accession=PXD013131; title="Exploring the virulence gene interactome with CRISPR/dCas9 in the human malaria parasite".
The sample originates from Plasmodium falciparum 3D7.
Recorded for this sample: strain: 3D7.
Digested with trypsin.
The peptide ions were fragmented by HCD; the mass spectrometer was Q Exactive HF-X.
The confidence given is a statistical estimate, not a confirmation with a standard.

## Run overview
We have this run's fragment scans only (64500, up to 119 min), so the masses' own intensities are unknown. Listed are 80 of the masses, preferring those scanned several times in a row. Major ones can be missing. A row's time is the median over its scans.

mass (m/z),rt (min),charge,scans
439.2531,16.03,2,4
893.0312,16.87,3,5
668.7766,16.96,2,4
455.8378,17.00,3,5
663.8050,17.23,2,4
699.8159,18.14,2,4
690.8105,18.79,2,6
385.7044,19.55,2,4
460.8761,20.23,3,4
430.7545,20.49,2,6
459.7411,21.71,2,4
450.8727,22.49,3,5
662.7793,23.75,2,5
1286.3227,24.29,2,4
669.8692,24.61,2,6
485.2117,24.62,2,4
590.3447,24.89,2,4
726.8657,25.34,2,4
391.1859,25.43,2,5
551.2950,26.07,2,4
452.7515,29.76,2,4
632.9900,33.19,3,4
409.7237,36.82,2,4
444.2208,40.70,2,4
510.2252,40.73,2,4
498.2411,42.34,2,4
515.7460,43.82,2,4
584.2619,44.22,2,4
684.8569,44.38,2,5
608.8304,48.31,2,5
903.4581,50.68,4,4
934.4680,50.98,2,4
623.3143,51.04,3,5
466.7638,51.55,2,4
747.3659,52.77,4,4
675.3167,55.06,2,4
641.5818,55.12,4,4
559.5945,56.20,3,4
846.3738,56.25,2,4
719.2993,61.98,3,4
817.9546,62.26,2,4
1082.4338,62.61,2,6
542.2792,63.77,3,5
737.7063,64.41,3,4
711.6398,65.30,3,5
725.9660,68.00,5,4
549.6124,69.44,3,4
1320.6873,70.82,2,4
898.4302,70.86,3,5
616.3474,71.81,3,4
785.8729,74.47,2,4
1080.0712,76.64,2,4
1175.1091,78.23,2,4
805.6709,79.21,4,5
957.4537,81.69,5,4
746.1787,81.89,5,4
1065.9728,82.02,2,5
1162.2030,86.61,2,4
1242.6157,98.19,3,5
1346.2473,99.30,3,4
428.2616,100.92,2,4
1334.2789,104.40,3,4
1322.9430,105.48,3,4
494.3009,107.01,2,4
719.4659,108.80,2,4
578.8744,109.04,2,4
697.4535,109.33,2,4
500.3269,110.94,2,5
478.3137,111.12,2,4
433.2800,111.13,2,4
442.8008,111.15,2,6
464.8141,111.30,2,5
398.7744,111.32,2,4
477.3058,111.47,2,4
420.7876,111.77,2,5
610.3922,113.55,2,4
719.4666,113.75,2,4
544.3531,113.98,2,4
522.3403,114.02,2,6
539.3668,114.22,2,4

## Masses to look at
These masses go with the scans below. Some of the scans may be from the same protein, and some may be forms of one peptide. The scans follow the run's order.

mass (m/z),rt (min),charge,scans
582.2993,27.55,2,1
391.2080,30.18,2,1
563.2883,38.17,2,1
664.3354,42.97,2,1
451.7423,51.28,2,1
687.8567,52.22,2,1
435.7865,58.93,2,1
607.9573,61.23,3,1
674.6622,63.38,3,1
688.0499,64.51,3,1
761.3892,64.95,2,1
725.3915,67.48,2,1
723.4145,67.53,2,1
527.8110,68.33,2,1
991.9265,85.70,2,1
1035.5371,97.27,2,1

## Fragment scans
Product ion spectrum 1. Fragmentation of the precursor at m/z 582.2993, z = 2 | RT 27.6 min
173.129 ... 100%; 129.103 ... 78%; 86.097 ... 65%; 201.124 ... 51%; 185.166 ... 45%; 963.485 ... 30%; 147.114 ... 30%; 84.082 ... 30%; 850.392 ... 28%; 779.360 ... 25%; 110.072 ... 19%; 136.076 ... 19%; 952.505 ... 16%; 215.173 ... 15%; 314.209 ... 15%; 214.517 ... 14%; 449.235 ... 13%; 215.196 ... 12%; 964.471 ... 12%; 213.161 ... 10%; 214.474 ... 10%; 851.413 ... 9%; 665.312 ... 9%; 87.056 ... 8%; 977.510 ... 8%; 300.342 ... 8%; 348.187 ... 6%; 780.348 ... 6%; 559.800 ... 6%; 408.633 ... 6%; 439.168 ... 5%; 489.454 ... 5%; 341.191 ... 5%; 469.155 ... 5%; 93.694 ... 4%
Assignments: y1 at 147.114; y4 at 348.187; y5 at 449.235; y7 at 665.312; y8 at 779.360; y9 at 850.392; y10 at 963.485; b2 at 201.124; b3 at 314.209; y1-H2O at 129.103; a2 at 173.129; imm(K-NH3) at 84.082; imm(L/I) at 86.097; imm(N) at 87.056
Assignment: SILANSETGSGK
Chance of being right: 99%

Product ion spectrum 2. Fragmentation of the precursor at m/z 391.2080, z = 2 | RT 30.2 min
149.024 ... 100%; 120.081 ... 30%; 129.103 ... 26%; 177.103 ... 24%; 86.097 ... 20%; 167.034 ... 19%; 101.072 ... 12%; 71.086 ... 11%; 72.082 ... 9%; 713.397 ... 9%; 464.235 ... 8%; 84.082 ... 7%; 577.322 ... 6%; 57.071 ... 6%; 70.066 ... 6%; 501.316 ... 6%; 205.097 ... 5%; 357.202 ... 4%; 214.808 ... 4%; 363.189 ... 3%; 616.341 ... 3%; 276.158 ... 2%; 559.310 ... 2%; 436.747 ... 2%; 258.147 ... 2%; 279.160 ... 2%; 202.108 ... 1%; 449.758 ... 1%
Assignments: y2 at 276.158; y3 at 363.189; y4 at 464.235; y5 at 577.322; b2 at 205.097; y1-H2O at 129.103; y2-H2O at 258.147; y5-H2O at 559.310; a2 at 177.103; imm(K-NH3) at 84.082; imm(L/I) at 86.097; imm(F) at 120.081
Assignment: GFLTSEK
Chance of being right: 99%

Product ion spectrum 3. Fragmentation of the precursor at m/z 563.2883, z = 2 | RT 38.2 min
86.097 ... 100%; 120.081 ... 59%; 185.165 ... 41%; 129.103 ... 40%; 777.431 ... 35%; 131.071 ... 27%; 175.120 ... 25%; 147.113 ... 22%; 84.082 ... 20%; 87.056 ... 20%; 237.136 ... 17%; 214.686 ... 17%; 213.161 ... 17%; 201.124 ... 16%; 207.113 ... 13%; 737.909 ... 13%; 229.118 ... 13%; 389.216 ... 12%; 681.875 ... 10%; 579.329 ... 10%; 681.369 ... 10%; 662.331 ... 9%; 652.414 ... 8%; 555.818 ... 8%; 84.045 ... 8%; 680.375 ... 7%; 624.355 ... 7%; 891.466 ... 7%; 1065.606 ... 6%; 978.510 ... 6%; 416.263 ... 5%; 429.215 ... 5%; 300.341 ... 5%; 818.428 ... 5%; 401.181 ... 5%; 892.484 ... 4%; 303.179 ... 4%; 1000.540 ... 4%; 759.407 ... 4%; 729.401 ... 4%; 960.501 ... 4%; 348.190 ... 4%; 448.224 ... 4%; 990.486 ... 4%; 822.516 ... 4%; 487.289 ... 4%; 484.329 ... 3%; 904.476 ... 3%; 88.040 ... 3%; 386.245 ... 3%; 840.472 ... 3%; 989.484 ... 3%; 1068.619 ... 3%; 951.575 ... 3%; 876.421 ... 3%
Assignments: y1 at 175.120; y2 at 303.179; y3 at 416.263; y4 at 579.329; y5 at 680.375; y6 at 777.431; y6(2+) at 389.216; y7 at 891.466; y8 at 978.510; y6-H2O at 759.407; y8-H2O at 960.501; a2 at 207.113; imm(Q-NH3) at 84.045; imm(L/I) at 86.097; imm(N) at 87.056; imm(F) at 120.081
Assignment: FSNPTYIQR
Chance of being right: 99%

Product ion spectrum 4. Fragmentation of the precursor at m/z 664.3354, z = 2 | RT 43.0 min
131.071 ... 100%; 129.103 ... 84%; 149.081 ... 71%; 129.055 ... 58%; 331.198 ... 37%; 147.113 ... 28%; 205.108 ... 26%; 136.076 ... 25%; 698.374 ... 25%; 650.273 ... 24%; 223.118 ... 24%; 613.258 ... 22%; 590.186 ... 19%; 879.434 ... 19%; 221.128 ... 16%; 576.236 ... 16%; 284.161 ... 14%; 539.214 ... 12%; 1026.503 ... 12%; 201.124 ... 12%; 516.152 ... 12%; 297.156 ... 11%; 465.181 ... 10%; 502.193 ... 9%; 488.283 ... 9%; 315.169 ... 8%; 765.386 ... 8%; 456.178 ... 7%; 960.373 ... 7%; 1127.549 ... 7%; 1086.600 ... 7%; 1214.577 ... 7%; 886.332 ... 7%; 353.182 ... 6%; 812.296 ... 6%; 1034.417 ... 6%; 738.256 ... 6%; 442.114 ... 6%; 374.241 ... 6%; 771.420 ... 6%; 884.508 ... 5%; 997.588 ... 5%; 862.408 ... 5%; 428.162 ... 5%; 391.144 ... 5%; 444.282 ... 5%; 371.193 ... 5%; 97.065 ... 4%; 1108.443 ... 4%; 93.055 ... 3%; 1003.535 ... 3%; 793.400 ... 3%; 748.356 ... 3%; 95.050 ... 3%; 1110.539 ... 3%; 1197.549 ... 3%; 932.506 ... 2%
Assignments: y1 at 147.113; y3 at 374.241; y4 at 488.283; y6 at 765.386; y7 at 879.434; y8 at 1026.503; y9 at 1127.549; y10 at 1214.577; b2 at 201.124; y1-H2O at 129.103; y7-NH3 at 862.408; y10-NH3 at 1197.549; b3-H2O at 284.161; imm(Y) at 136.076
Assignment: ISTFNNYNNLK
Chance of being right: 99%

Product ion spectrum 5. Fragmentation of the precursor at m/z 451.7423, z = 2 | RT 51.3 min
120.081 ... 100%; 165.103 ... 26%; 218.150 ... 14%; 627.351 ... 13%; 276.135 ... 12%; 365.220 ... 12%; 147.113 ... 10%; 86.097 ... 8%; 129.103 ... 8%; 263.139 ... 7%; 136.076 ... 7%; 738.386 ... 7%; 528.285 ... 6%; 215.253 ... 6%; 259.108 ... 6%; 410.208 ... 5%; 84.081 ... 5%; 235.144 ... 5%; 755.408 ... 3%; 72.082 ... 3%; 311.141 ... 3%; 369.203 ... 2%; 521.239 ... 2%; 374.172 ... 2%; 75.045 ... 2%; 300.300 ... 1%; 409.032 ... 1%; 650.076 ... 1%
Assignments: y1 at 147.113; y2 at 218.150; y3 at 365.220; y4 at 528.285; y5 at 627.351; y6 at 755.408; b2 at 276.135; y1-H2O at 129.103; y6-NH3 at 738.386; b2-NH3 at 259.108; b4-NH3 at 521.239; VY-CO internal at 235.144; VY internal at 263.139; YF internal at 311.141; VYF internal at 410.208; imm(V) at 72.082; imm(K-NH3) at 84.081; imm(F) at 120.081; imm(Y) at 136.076
Assignment: FQVYFAK
Chance of being right: 99%

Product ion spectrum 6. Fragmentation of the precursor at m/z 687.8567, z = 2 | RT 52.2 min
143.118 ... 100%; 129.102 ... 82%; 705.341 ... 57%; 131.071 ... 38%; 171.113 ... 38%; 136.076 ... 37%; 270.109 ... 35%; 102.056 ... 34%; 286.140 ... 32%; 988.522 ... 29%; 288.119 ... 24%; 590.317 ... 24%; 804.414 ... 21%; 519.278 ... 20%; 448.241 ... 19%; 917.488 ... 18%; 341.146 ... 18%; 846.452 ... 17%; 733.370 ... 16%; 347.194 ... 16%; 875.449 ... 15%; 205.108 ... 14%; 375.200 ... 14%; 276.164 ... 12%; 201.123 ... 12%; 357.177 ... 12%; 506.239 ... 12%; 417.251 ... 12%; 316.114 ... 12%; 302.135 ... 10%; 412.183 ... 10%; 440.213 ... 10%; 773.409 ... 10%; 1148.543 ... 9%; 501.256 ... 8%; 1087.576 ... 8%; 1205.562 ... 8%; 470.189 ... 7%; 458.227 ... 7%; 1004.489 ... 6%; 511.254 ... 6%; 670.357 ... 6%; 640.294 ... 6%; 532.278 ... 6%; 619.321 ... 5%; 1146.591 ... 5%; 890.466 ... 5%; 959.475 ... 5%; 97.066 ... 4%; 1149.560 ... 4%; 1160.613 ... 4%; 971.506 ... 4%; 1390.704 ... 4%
Assignments: y3 at 375.200; y4 at 506.239; y5 at 619.321; y6 at 733.370; y7 at 846.452; y8 at 917.488; y9 at 988.522; y10 at 1087.576; b3 at 288.119; b5 at 458.227; y1-H2O at 129.102; y9-NH3 at 971.506; b3-H2O at 270.109; b5-H2O at 440.213; b6-H2O at 511.254; imm(E) at 102.056
Assignment: ASEVAAINIMNNK
Chance of being right: 99%

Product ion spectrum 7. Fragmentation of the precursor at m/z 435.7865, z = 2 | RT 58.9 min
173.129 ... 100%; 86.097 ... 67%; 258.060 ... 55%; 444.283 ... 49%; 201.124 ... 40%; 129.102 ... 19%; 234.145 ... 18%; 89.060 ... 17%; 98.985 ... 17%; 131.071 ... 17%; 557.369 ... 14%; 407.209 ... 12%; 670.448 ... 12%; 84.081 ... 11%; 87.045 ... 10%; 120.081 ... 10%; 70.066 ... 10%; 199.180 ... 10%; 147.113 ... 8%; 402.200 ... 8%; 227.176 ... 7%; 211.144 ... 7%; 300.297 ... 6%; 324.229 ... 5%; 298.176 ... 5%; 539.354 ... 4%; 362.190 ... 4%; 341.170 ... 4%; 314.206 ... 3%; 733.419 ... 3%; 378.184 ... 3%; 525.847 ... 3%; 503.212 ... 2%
Assignments: y1 at 147.113; y2 at 234.145; y4 at 444.283; y5 at 557.369; y6 at 670.448; b2 at 201.124; b3 at 314.206; y1-H2O at 129.102; y5-H2O at 539.354; a2 at 173.129; LI-CO internal at 199.180; LP internal at 211.144; LI internal at 227.176; PLS internal at 298.176; ILP internal at 324.229; imm(P) at 70.066; imm(K-NH3) at 84.081; imm(L/I) at 86.097
Assignment: SLILPLSK
Chance of being right: 98%

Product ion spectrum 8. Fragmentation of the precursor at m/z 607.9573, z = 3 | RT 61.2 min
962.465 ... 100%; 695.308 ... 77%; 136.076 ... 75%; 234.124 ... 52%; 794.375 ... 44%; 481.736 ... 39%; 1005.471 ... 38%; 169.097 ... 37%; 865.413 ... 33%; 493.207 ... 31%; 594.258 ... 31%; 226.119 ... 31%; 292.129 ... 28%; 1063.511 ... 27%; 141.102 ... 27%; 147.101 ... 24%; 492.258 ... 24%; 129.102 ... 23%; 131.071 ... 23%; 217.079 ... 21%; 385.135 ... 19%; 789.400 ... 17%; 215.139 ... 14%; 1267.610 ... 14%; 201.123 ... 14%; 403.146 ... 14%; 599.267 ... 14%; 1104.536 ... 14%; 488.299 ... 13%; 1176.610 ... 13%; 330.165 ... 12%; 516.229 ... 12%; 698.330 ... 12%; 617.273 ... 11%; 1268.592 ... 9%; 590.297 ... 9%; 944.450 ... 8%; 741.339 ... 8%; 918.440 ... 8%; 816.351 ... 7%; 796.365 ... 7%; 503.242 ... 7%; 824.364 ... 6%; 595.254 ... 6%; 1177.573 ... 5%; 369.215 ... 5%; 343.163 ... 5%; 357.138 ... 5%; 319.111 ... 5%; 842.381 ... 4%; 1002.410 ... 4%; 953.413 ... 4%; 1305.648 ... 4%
Assignments: y4 at 488.299; y6 at 789.400; y7 at 918.440; y8 at 1005.471; y8(2+) at 503.242; y9 at 1104.536; y10 at 1267.610; y11(2+) at 698.330; a2 at 234.124; imm(Y) at 136.076
Assignment: NFYQYVSEWDANKR isolated at M+2
Chance of being right: 85%

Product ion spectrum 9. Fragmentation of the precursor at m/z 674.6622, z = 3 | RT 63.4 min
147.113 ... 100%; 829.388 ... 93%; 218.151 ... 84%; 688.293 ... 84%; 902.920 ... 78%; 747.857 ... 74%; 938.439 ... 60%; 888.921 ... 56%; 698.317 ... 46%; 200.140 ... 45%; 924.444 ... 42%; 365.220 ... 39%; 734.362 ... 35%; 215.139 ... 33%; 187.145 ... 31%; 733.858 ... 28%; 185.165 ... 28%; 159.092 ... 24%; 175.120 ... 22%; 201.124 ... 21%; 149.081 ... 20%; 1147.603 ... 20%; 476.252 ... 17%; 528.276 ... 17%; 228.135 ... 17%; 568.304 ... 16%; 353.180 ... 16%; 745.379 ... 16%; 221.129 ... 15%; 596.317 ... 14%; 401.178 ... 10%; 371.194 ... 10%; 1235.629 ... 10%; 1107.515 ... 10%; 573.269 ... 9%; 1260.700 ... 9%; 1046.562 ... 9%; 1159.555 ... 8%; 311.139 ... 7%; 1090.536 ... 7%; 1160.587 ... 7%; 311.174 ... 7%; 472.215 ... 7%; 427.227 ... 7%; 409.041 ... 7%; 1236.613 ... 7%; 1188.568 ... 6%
Against scan 5, the neutral mass is about 1119.49 Da heavier. Shared peaks include scan 5's y1, y2, y3 and y4.
Assignments: y1 at 147.113; y2 at 218.151; y3 at 365.220; y4 at 528.276; b3 at 401.178; b4 at 472.215; b5 at 573.269; b6 at 688.293; b11(2+) at 698.317; b12(2+) at 747.857; b13(2+) at 829.388; b14(2+) at 902.920; b15(2+) at 938.439; y2-H2O at 200.140; y2-NH3 at 201.124; y15-H2O(2+) at 924.444; QV internal at 228.135; YF internal at 311.139
Assignment: RDEATDFERFQVYFAK
Chance of being right: 99%

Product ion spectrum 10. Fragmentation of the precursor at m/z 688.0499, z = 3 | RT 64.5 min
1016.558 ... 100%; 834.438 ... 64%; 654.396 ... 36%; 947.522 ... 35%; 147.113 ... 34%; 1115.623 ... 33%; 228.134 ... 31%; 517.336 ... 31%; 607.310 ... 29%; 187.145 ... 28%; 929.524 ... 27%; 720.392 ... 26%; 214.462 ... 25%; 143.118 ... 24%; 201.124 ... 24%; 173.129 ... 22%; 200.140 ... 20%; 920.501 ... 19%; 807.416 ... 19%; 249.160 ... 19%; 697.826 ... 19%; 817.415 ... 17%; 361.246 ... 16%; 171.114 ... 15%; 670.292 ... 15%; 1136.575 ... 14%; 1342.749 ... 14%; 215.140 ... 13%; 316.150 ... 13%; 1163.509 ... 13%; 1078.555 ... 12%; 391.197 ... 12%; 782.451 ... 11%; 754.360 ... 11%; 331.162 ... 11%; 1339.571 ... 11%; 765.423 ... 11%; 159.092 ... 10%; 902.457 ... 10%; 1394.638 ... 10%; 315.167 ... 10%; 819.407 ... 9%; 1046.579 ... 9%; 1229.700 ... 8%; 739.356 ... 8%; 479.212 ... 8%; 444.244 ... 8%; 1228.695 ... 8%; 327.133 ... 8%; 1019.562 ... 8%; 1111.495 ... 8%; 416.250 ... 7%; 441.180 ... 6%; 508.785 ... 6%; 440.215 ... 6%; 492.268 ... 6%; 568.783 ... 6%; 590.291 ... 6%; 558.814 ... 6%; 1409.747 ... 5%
Assignments: y1 at 147.113; y3 at 361.246; y5 at 517.336; y6 at 654.396; y7 at 782.451; y8 at 929.524; y9 at 1016.558; y9(2+) at 508.785; y10 at 1115.623; y11 at 1228.695; y12 at 1342.749; b3 at 331.162; b4 at 444.244; b5 at 607.310; b6 at 720.392; b7 at 834.438; b8 at 947.522; b9 at 1046.579; y7-NH3 at 765.423; b7-NH3 at 817.415; a4 at 416.250; VT-CO internal at 173.129; TL-CO internal at 187.145; IN-CO internal at 200.140; VT internal at 201.124; TL internal at 215.140; IN internal at 228.134; SDI internal at 316.150; YIN internal at 391.197; SDIY internal at 479.212; y11 isotope at 1229.700
Assignment: KSDIYINLVSFQHGVTLK
Chance of being right: 99%

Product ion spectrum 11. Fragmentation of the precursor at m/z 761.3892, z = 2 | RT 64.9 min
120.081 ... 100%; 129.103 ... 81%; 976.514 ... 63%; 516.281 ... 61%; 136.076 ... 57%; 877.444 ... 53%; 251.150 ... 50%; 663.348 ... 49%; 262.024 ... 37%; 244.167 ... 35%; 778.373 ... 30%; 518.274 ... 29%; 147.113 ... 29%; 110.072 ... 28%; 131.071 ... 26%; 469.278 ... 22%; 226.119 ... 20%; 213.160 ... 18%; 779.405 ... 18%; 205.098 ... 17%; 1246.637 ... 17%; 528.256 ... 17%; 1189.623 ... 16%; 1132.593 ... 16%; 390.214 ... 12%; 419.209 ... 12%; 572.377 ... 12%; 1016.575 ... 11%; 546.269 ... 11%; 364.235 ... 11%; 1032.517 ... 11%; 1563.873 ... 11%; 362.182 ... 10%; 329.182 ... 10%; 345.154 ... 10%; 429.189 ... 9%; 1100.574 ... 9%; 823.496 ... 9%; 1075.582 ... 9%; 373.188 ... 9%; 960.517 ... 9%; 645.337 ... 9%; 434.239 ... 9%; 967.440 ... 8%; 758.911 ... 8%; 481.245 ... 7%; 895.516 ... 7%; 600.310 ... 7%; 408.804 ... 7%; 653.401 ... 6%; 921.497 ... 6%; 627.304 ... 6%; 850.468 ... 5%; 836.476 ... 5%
Assignments: y1 at 147.113; y5 at 516.281; y6 at 663.348; y7 at 778.373; y8 at 877.444; y9 at 976.514; y10 at 1075.582; y11 at 1132.593; y12 at 1189.623; y13 at 1246.637; b7 at 546.269; b8 at 645.337; y1-H2O at 129.103; b6-H2O at 429.189; b7-H2O at 528.256; a7 at 518.274; GF internal at 205.098; imm(F) at 120.081
Assignment: AGFGGGVVVDFPNSAK
Chance of being right: 99%

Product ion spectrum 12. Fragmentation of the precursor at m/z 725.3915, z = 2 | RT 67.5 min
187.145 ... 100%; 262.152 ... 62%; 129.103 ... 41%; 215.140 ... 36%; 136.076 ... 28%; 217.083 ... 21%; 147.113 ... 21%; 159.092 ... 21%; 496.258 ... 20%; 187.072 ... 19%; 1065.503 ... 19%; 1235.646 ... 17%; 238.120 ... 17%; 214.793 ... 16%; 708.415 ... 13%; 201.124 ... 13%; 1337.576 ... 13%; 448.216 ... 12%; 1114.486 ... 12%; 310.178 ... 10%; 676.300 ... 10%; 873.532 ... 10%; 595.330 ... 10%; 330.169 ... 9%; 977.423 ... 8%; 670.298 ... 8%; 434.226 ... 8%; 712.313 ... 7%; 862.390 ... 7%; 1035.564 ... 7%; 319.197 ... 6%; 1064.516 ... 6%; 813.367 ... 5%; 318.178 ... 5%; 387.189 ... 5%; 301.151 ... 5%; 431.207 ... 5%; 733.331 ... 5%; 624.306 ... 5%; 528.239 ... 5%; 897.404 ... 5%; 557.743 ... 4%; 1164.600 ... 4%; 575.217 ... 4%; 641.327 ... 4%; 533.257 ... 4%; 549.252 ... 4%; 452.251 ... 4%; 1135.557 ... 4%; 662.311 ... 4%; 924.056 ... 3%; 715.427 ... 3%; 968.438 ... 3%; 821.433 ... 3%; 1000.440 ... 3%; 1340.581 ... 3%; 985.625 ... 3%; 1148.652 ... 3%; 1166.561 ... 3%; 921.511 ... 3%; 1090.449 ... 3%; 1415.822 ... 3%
Assignments: y1 at 147.113; y2 at 310.178; y3 at 496.258; y4 at 595.330; y5 at 708.415; y7 at 921.511; y8 at 1035.564; y9 at 1164.600; y10 at 1235.646; b2 at 215.140; y1-H2O at 129.103; a2 at 187.145; imm(Y) at 136.076; imm(W) at 159.092
Assignment: TIAENNVLVWYK
Chance of being right: 99%

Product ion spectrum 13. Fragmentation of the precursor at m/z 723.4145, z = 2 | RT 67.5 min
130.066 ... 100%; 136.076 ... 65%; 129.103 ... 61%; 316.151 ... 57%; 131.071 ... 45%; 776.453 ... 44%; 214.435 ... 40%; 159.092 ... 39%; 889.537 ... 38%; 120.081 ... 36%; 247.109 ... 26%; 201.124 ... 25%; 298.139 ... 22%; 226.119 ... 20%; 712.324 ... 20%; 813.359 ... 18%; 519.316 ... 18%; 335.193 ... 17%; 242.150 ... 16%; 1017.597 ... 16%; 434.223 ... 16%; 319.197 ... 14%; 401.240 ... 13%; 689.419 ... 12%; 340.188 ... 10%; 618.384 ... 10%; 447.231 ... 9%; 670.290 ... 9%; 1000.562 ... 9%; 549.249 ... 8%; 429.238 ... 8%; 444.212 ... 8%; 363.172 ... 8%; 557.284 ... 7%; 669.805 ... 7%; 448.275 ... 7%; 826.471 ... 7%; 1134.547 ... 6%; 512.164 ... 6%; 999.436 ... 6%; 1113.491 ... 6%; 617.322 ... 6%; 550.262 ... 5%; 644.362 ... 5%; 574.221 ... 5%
Assignments: y3 at 335.193; y4 at 448.275; y5 at 519.316; y6 at 618.384; y7 at 689.419; y8 at 776.453; y9 at 889.537; y10 at 1017.597; b2 at 201.124; b3 at 316.151; b4 at 429.238; y1-H2O at 129.103; y10-NH3 at 1000.562; b3-H2O at 298.139; a4 at 401.240; AVA internal at 242.150; SDLQ internal at 444.212
Assignment: LSDLQLSAVALTSK
Chance of being right: 99%

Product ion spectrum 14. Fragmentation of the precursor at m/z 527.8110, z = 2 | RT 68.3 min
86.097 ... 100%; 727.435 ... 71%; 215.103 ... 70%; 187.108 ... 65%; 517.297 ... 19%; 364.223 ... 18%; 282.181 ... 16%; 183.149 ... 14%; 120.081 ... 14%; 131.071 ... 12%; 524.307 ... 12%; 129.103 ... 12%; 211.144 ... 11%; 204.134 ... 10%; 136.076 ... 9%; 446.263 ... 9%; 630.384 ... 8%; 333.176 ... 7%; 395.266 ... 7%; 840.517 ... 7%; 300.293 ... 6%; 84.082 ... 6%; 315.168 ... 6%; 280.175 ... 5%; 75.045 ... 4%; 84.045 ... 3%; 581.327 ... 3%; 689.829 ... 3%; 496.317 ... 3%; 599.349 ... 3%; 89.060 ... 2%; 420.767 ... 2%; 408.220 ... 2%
Assignments: y2 at 204.134; y3 at 333.176; y4 at 446.263; y5 at 517.297; y6 at 630.384; y7 at 727.435; y7(2+) at 364.223; y8 at 840.517; y8(2+) at 420.767; b2 at 215.103; y1-H2O at 129.103; y3-H2O at 315.168; a2 at 187.108; IP-CO internal at 183.149; IP internal at 211.144; PLA internal at 282.181; IPLA internal at 395.266; PLALE internal at 524.307; PLALEG internal at 581.327; imm(E-H2O) at 84.045; imm(K-NH3) at 84.082; imm(L/I) at 86.097
Assignment: DVIPLALEGK
Chance of being right: 99%

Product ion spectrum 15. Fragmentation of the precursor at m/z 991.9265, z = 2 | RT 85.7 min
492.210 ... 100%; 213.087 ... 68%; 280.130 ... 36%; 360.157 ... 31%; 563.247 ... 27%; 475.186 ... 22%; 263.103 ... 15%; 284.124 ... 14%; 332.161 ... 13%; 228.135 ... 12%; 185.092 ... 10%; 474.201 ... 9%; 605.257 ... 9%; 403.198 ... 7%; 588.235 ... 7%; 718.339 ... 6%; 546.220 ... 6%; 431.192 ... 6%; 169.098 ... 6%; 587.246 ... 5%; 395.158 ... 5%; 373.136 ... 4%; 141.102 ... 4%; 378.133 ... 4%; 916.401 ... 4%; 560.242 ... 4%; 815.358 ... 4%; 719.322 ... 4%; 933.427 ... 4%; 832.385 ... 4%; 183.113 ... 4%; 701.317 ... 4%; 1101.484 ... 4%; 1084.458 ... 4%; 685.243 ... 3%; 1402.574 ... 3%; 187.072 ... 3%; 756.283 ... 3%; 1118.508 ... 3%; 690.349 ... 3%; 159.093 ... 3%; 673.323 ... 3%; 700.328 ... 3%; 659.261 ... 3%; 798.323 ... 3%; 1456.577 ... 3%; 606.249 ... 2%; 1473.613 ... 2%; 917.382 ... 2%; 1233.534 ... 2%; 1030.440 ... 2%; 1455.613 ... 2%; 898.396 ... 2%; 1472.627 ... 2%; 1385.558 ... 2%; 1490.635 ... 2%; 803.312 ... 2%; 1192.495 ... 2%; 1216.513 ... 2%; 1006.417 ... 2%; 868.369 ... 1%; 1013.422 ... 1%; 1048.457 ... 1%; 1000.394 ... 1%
Assignments: y2 at 280.130; y3 at 395.158; y4 at 492.210; y5 at 563.247; b2 at 228.135; b5 at 605.257; b6 at 718.339; b7 at 832.385; b8 at 933.427; b10 at 1118.508; b11 at 1233.534; b14 at 1490.635; y2-NH3 at 263.103; y3-NH3 at 378.133; y4-H2O at 474.201; y4-NH3 at 475.186; y5-NH3 at 546.220; b5-H2O at 587.246; b5-NH3 at 588.235; b6-H2O at 700.328; b6-NH3 at 701.317; b7-NH3 at 815.358; b8-NH3 at 916.401; b9-NH3 at 1030.440; b10-NH3 at 1101.484; b11-NH3 at 1216.513; b13-NH3 at 1402.574; b14-H2O at 1472.627; b14-NH3 at 1473.613; a6 at 690.349; AP-CO internal at 141.102; AP internal at 169.098; PD-CO internal at 185.092; AD internal at 187.072; PD internal at 213.087; APD internal at 284.124; PDF internal at 360.157; ADGE internal at 373.136; APDF internal at 431.192
Assignment: LNFDDLNTNADGEAPDFN isolated at M+1
Chance of being right: 99%

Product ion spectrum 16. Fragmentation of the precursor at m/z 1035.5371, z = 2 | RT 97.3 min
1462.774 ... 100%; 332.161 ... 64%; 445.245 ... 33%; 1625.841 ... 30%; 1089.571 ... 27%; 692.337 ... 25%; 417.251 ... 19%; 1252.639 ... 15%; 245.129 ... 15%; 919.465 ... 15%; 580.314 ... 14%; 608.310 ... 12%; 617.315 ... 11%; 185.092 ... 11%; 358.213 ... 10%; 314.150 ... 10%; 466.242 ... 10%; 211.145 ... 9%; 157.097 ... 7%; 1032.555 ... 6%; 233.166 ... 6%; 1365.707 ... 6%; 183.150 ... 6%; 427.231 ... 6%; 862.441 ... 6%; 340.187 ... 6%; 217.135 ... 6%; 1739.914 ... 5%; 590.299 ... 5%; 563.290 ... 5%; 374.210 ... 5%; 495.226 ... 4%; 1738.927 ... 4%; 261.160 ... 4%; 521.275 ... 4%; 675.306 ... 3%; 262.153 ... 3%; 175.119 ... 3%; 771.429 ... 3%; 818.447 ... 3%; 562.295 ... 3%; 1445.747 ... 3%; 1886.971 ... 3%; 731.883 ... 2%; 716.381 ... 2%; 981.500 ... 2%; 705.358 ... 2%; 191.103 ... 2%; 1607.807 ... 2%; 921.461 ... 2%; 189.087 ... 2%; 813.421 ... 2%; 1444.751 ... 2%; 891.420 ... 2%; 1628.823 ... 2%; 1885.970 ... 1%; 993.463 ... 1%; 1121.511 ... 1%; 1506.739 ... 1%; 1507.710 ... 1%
Assignments: y1 at 175.119; y2 at 262.153; y4 at 466.242; y6 at 692.337; y8 at 862.441; y9 at 919.465; y10 at 1032.555; y11 at 1089.571; y12 at 1252.639; y13 at 1365.707; y14 at 1462.774; y14(2+) at 731.883; y15 at 1625.841; y15(2+) at 813.421; y16 at 1738.927; y17 at 1885.970; b2 at 185.092; b3 at 332.161; b4 at 445.245; b5 at 608.310; b6 at 705.358; b7 at 818.447; b8 at 981.500; y2-NH3 at 245.129; y6-NH3 at 675.306; y14-H2O at 1444.751; y14-NH3 at 1445.747; y15-H2O at 1607.807; b3-H2O at 314.150; b4-H2O at 427.231; b5-H2O at 590.299; a2 at 157.097; a4 at 417.251; a5 at 580.314; PL-CO internal at 183.150; PL internal at 211.145; FI-CO internal at 233.166; FI internal at 261.160; IPE internal at 340.187; PFI internal at 358.213; IYP internal at 374.210; PFIY internal at 521.275; y17 isotope at 1886.971
Assignment: SPFIYPLYGLGGIPEGFSR
Chance of being right: 99%

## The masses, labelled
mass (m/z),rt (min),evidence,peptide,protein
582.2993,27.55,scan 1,SILANSETGSGK,"ATP-dependent RNA helicase DRS1, putative (A0A144A382)"
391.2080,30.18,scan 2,GFLTSEK,Rab GDP dissociation inhibitor (Q8I501)
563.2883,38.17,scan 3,FSNPTYIQR,"ATP-dependent RNA helicase DRS1, putative (A0A144A382)"
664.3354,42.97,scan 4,ISTFNNYNNLK,"ATP-dependent RNA helicase DRS1, putative (A0A144A382)"
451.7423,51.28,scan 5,FQVYFAK,"60S ribosomal protein L14, putative (Q8ILE8)"
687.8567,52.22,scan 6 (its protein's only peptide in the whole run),ASEVAAINIMNNK,Uncharacterized protein (Q8IL40) (rests on one peptide)
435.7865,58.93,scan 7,SLILPLSK,Uncharacterized protein (A0A146LZZ4)
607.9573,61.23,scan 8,NFYQYVSEWDANKR isolated at M+2,Rab GDP dissociation inhibitor (Q8I501)
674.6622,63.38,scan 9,RDEATDFERFQVYFAK,"60S ribosomal protein L14, putative (Q8ILE8)"
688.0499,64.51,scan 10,KSDIYINLVSFQHGVTLK,Rab GDP dissociation inhibitor (Q8I501)
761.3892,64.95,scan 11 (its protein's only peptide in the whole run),AGFGGGVVVDFPNSAK,"18S rRNA (Guanine-N(7))-methyltransferase, putative (C0H4F7) (rests on one peptide)"
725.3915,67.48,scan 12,TIAENNVLVWYK,"ATP-dependent RNA helicase DRS1, putative (A0A144A382)"
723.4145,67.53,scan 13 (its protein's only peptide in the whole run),LSDLQLSAVALTSK,"Small subunit rRNA processing factor, putative (Q8I5G2) (rests on one peptide)"
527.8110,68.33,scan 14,DVIPLALEGK,"ATP-dependent RNA helicase DRS1, putative (A0A144A382)"
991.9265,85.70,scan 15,LNFDDLNTNADGEAPDFN isolated at M+1,Rab GDP dissociation inhibitor (Q8I501)
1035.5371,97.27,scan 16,SPFIYPLYGLGGIPEGFSR,Rab GDP dissociation inhibitor (Q8I501)

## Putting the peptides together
- Scans 1, 3, 4, 12 and 14: 5 peptides of ATP-dependent RNA helicase DRS1, putative (PF3D7_1251500, A0A144A382). These scans cover residues 107-137, 517-528 and 634-644 of its 705 residues.
- Scans 2, 8, 10, 15 and 16: 5 peptides of Rab GDP dissociation inhibitor (PF3D7_1242800, Q8I501). These scans cover residues 116-122, 150-163, 230-248, 342-359 and 442-459 of its 459 residues.
- Scans 5 and 9: 2 peptides of 60S ribosomal protein L14, putative (PF3D7_1431700, Q8ILE8). These scans cover residues 120-135 of its 165 residues.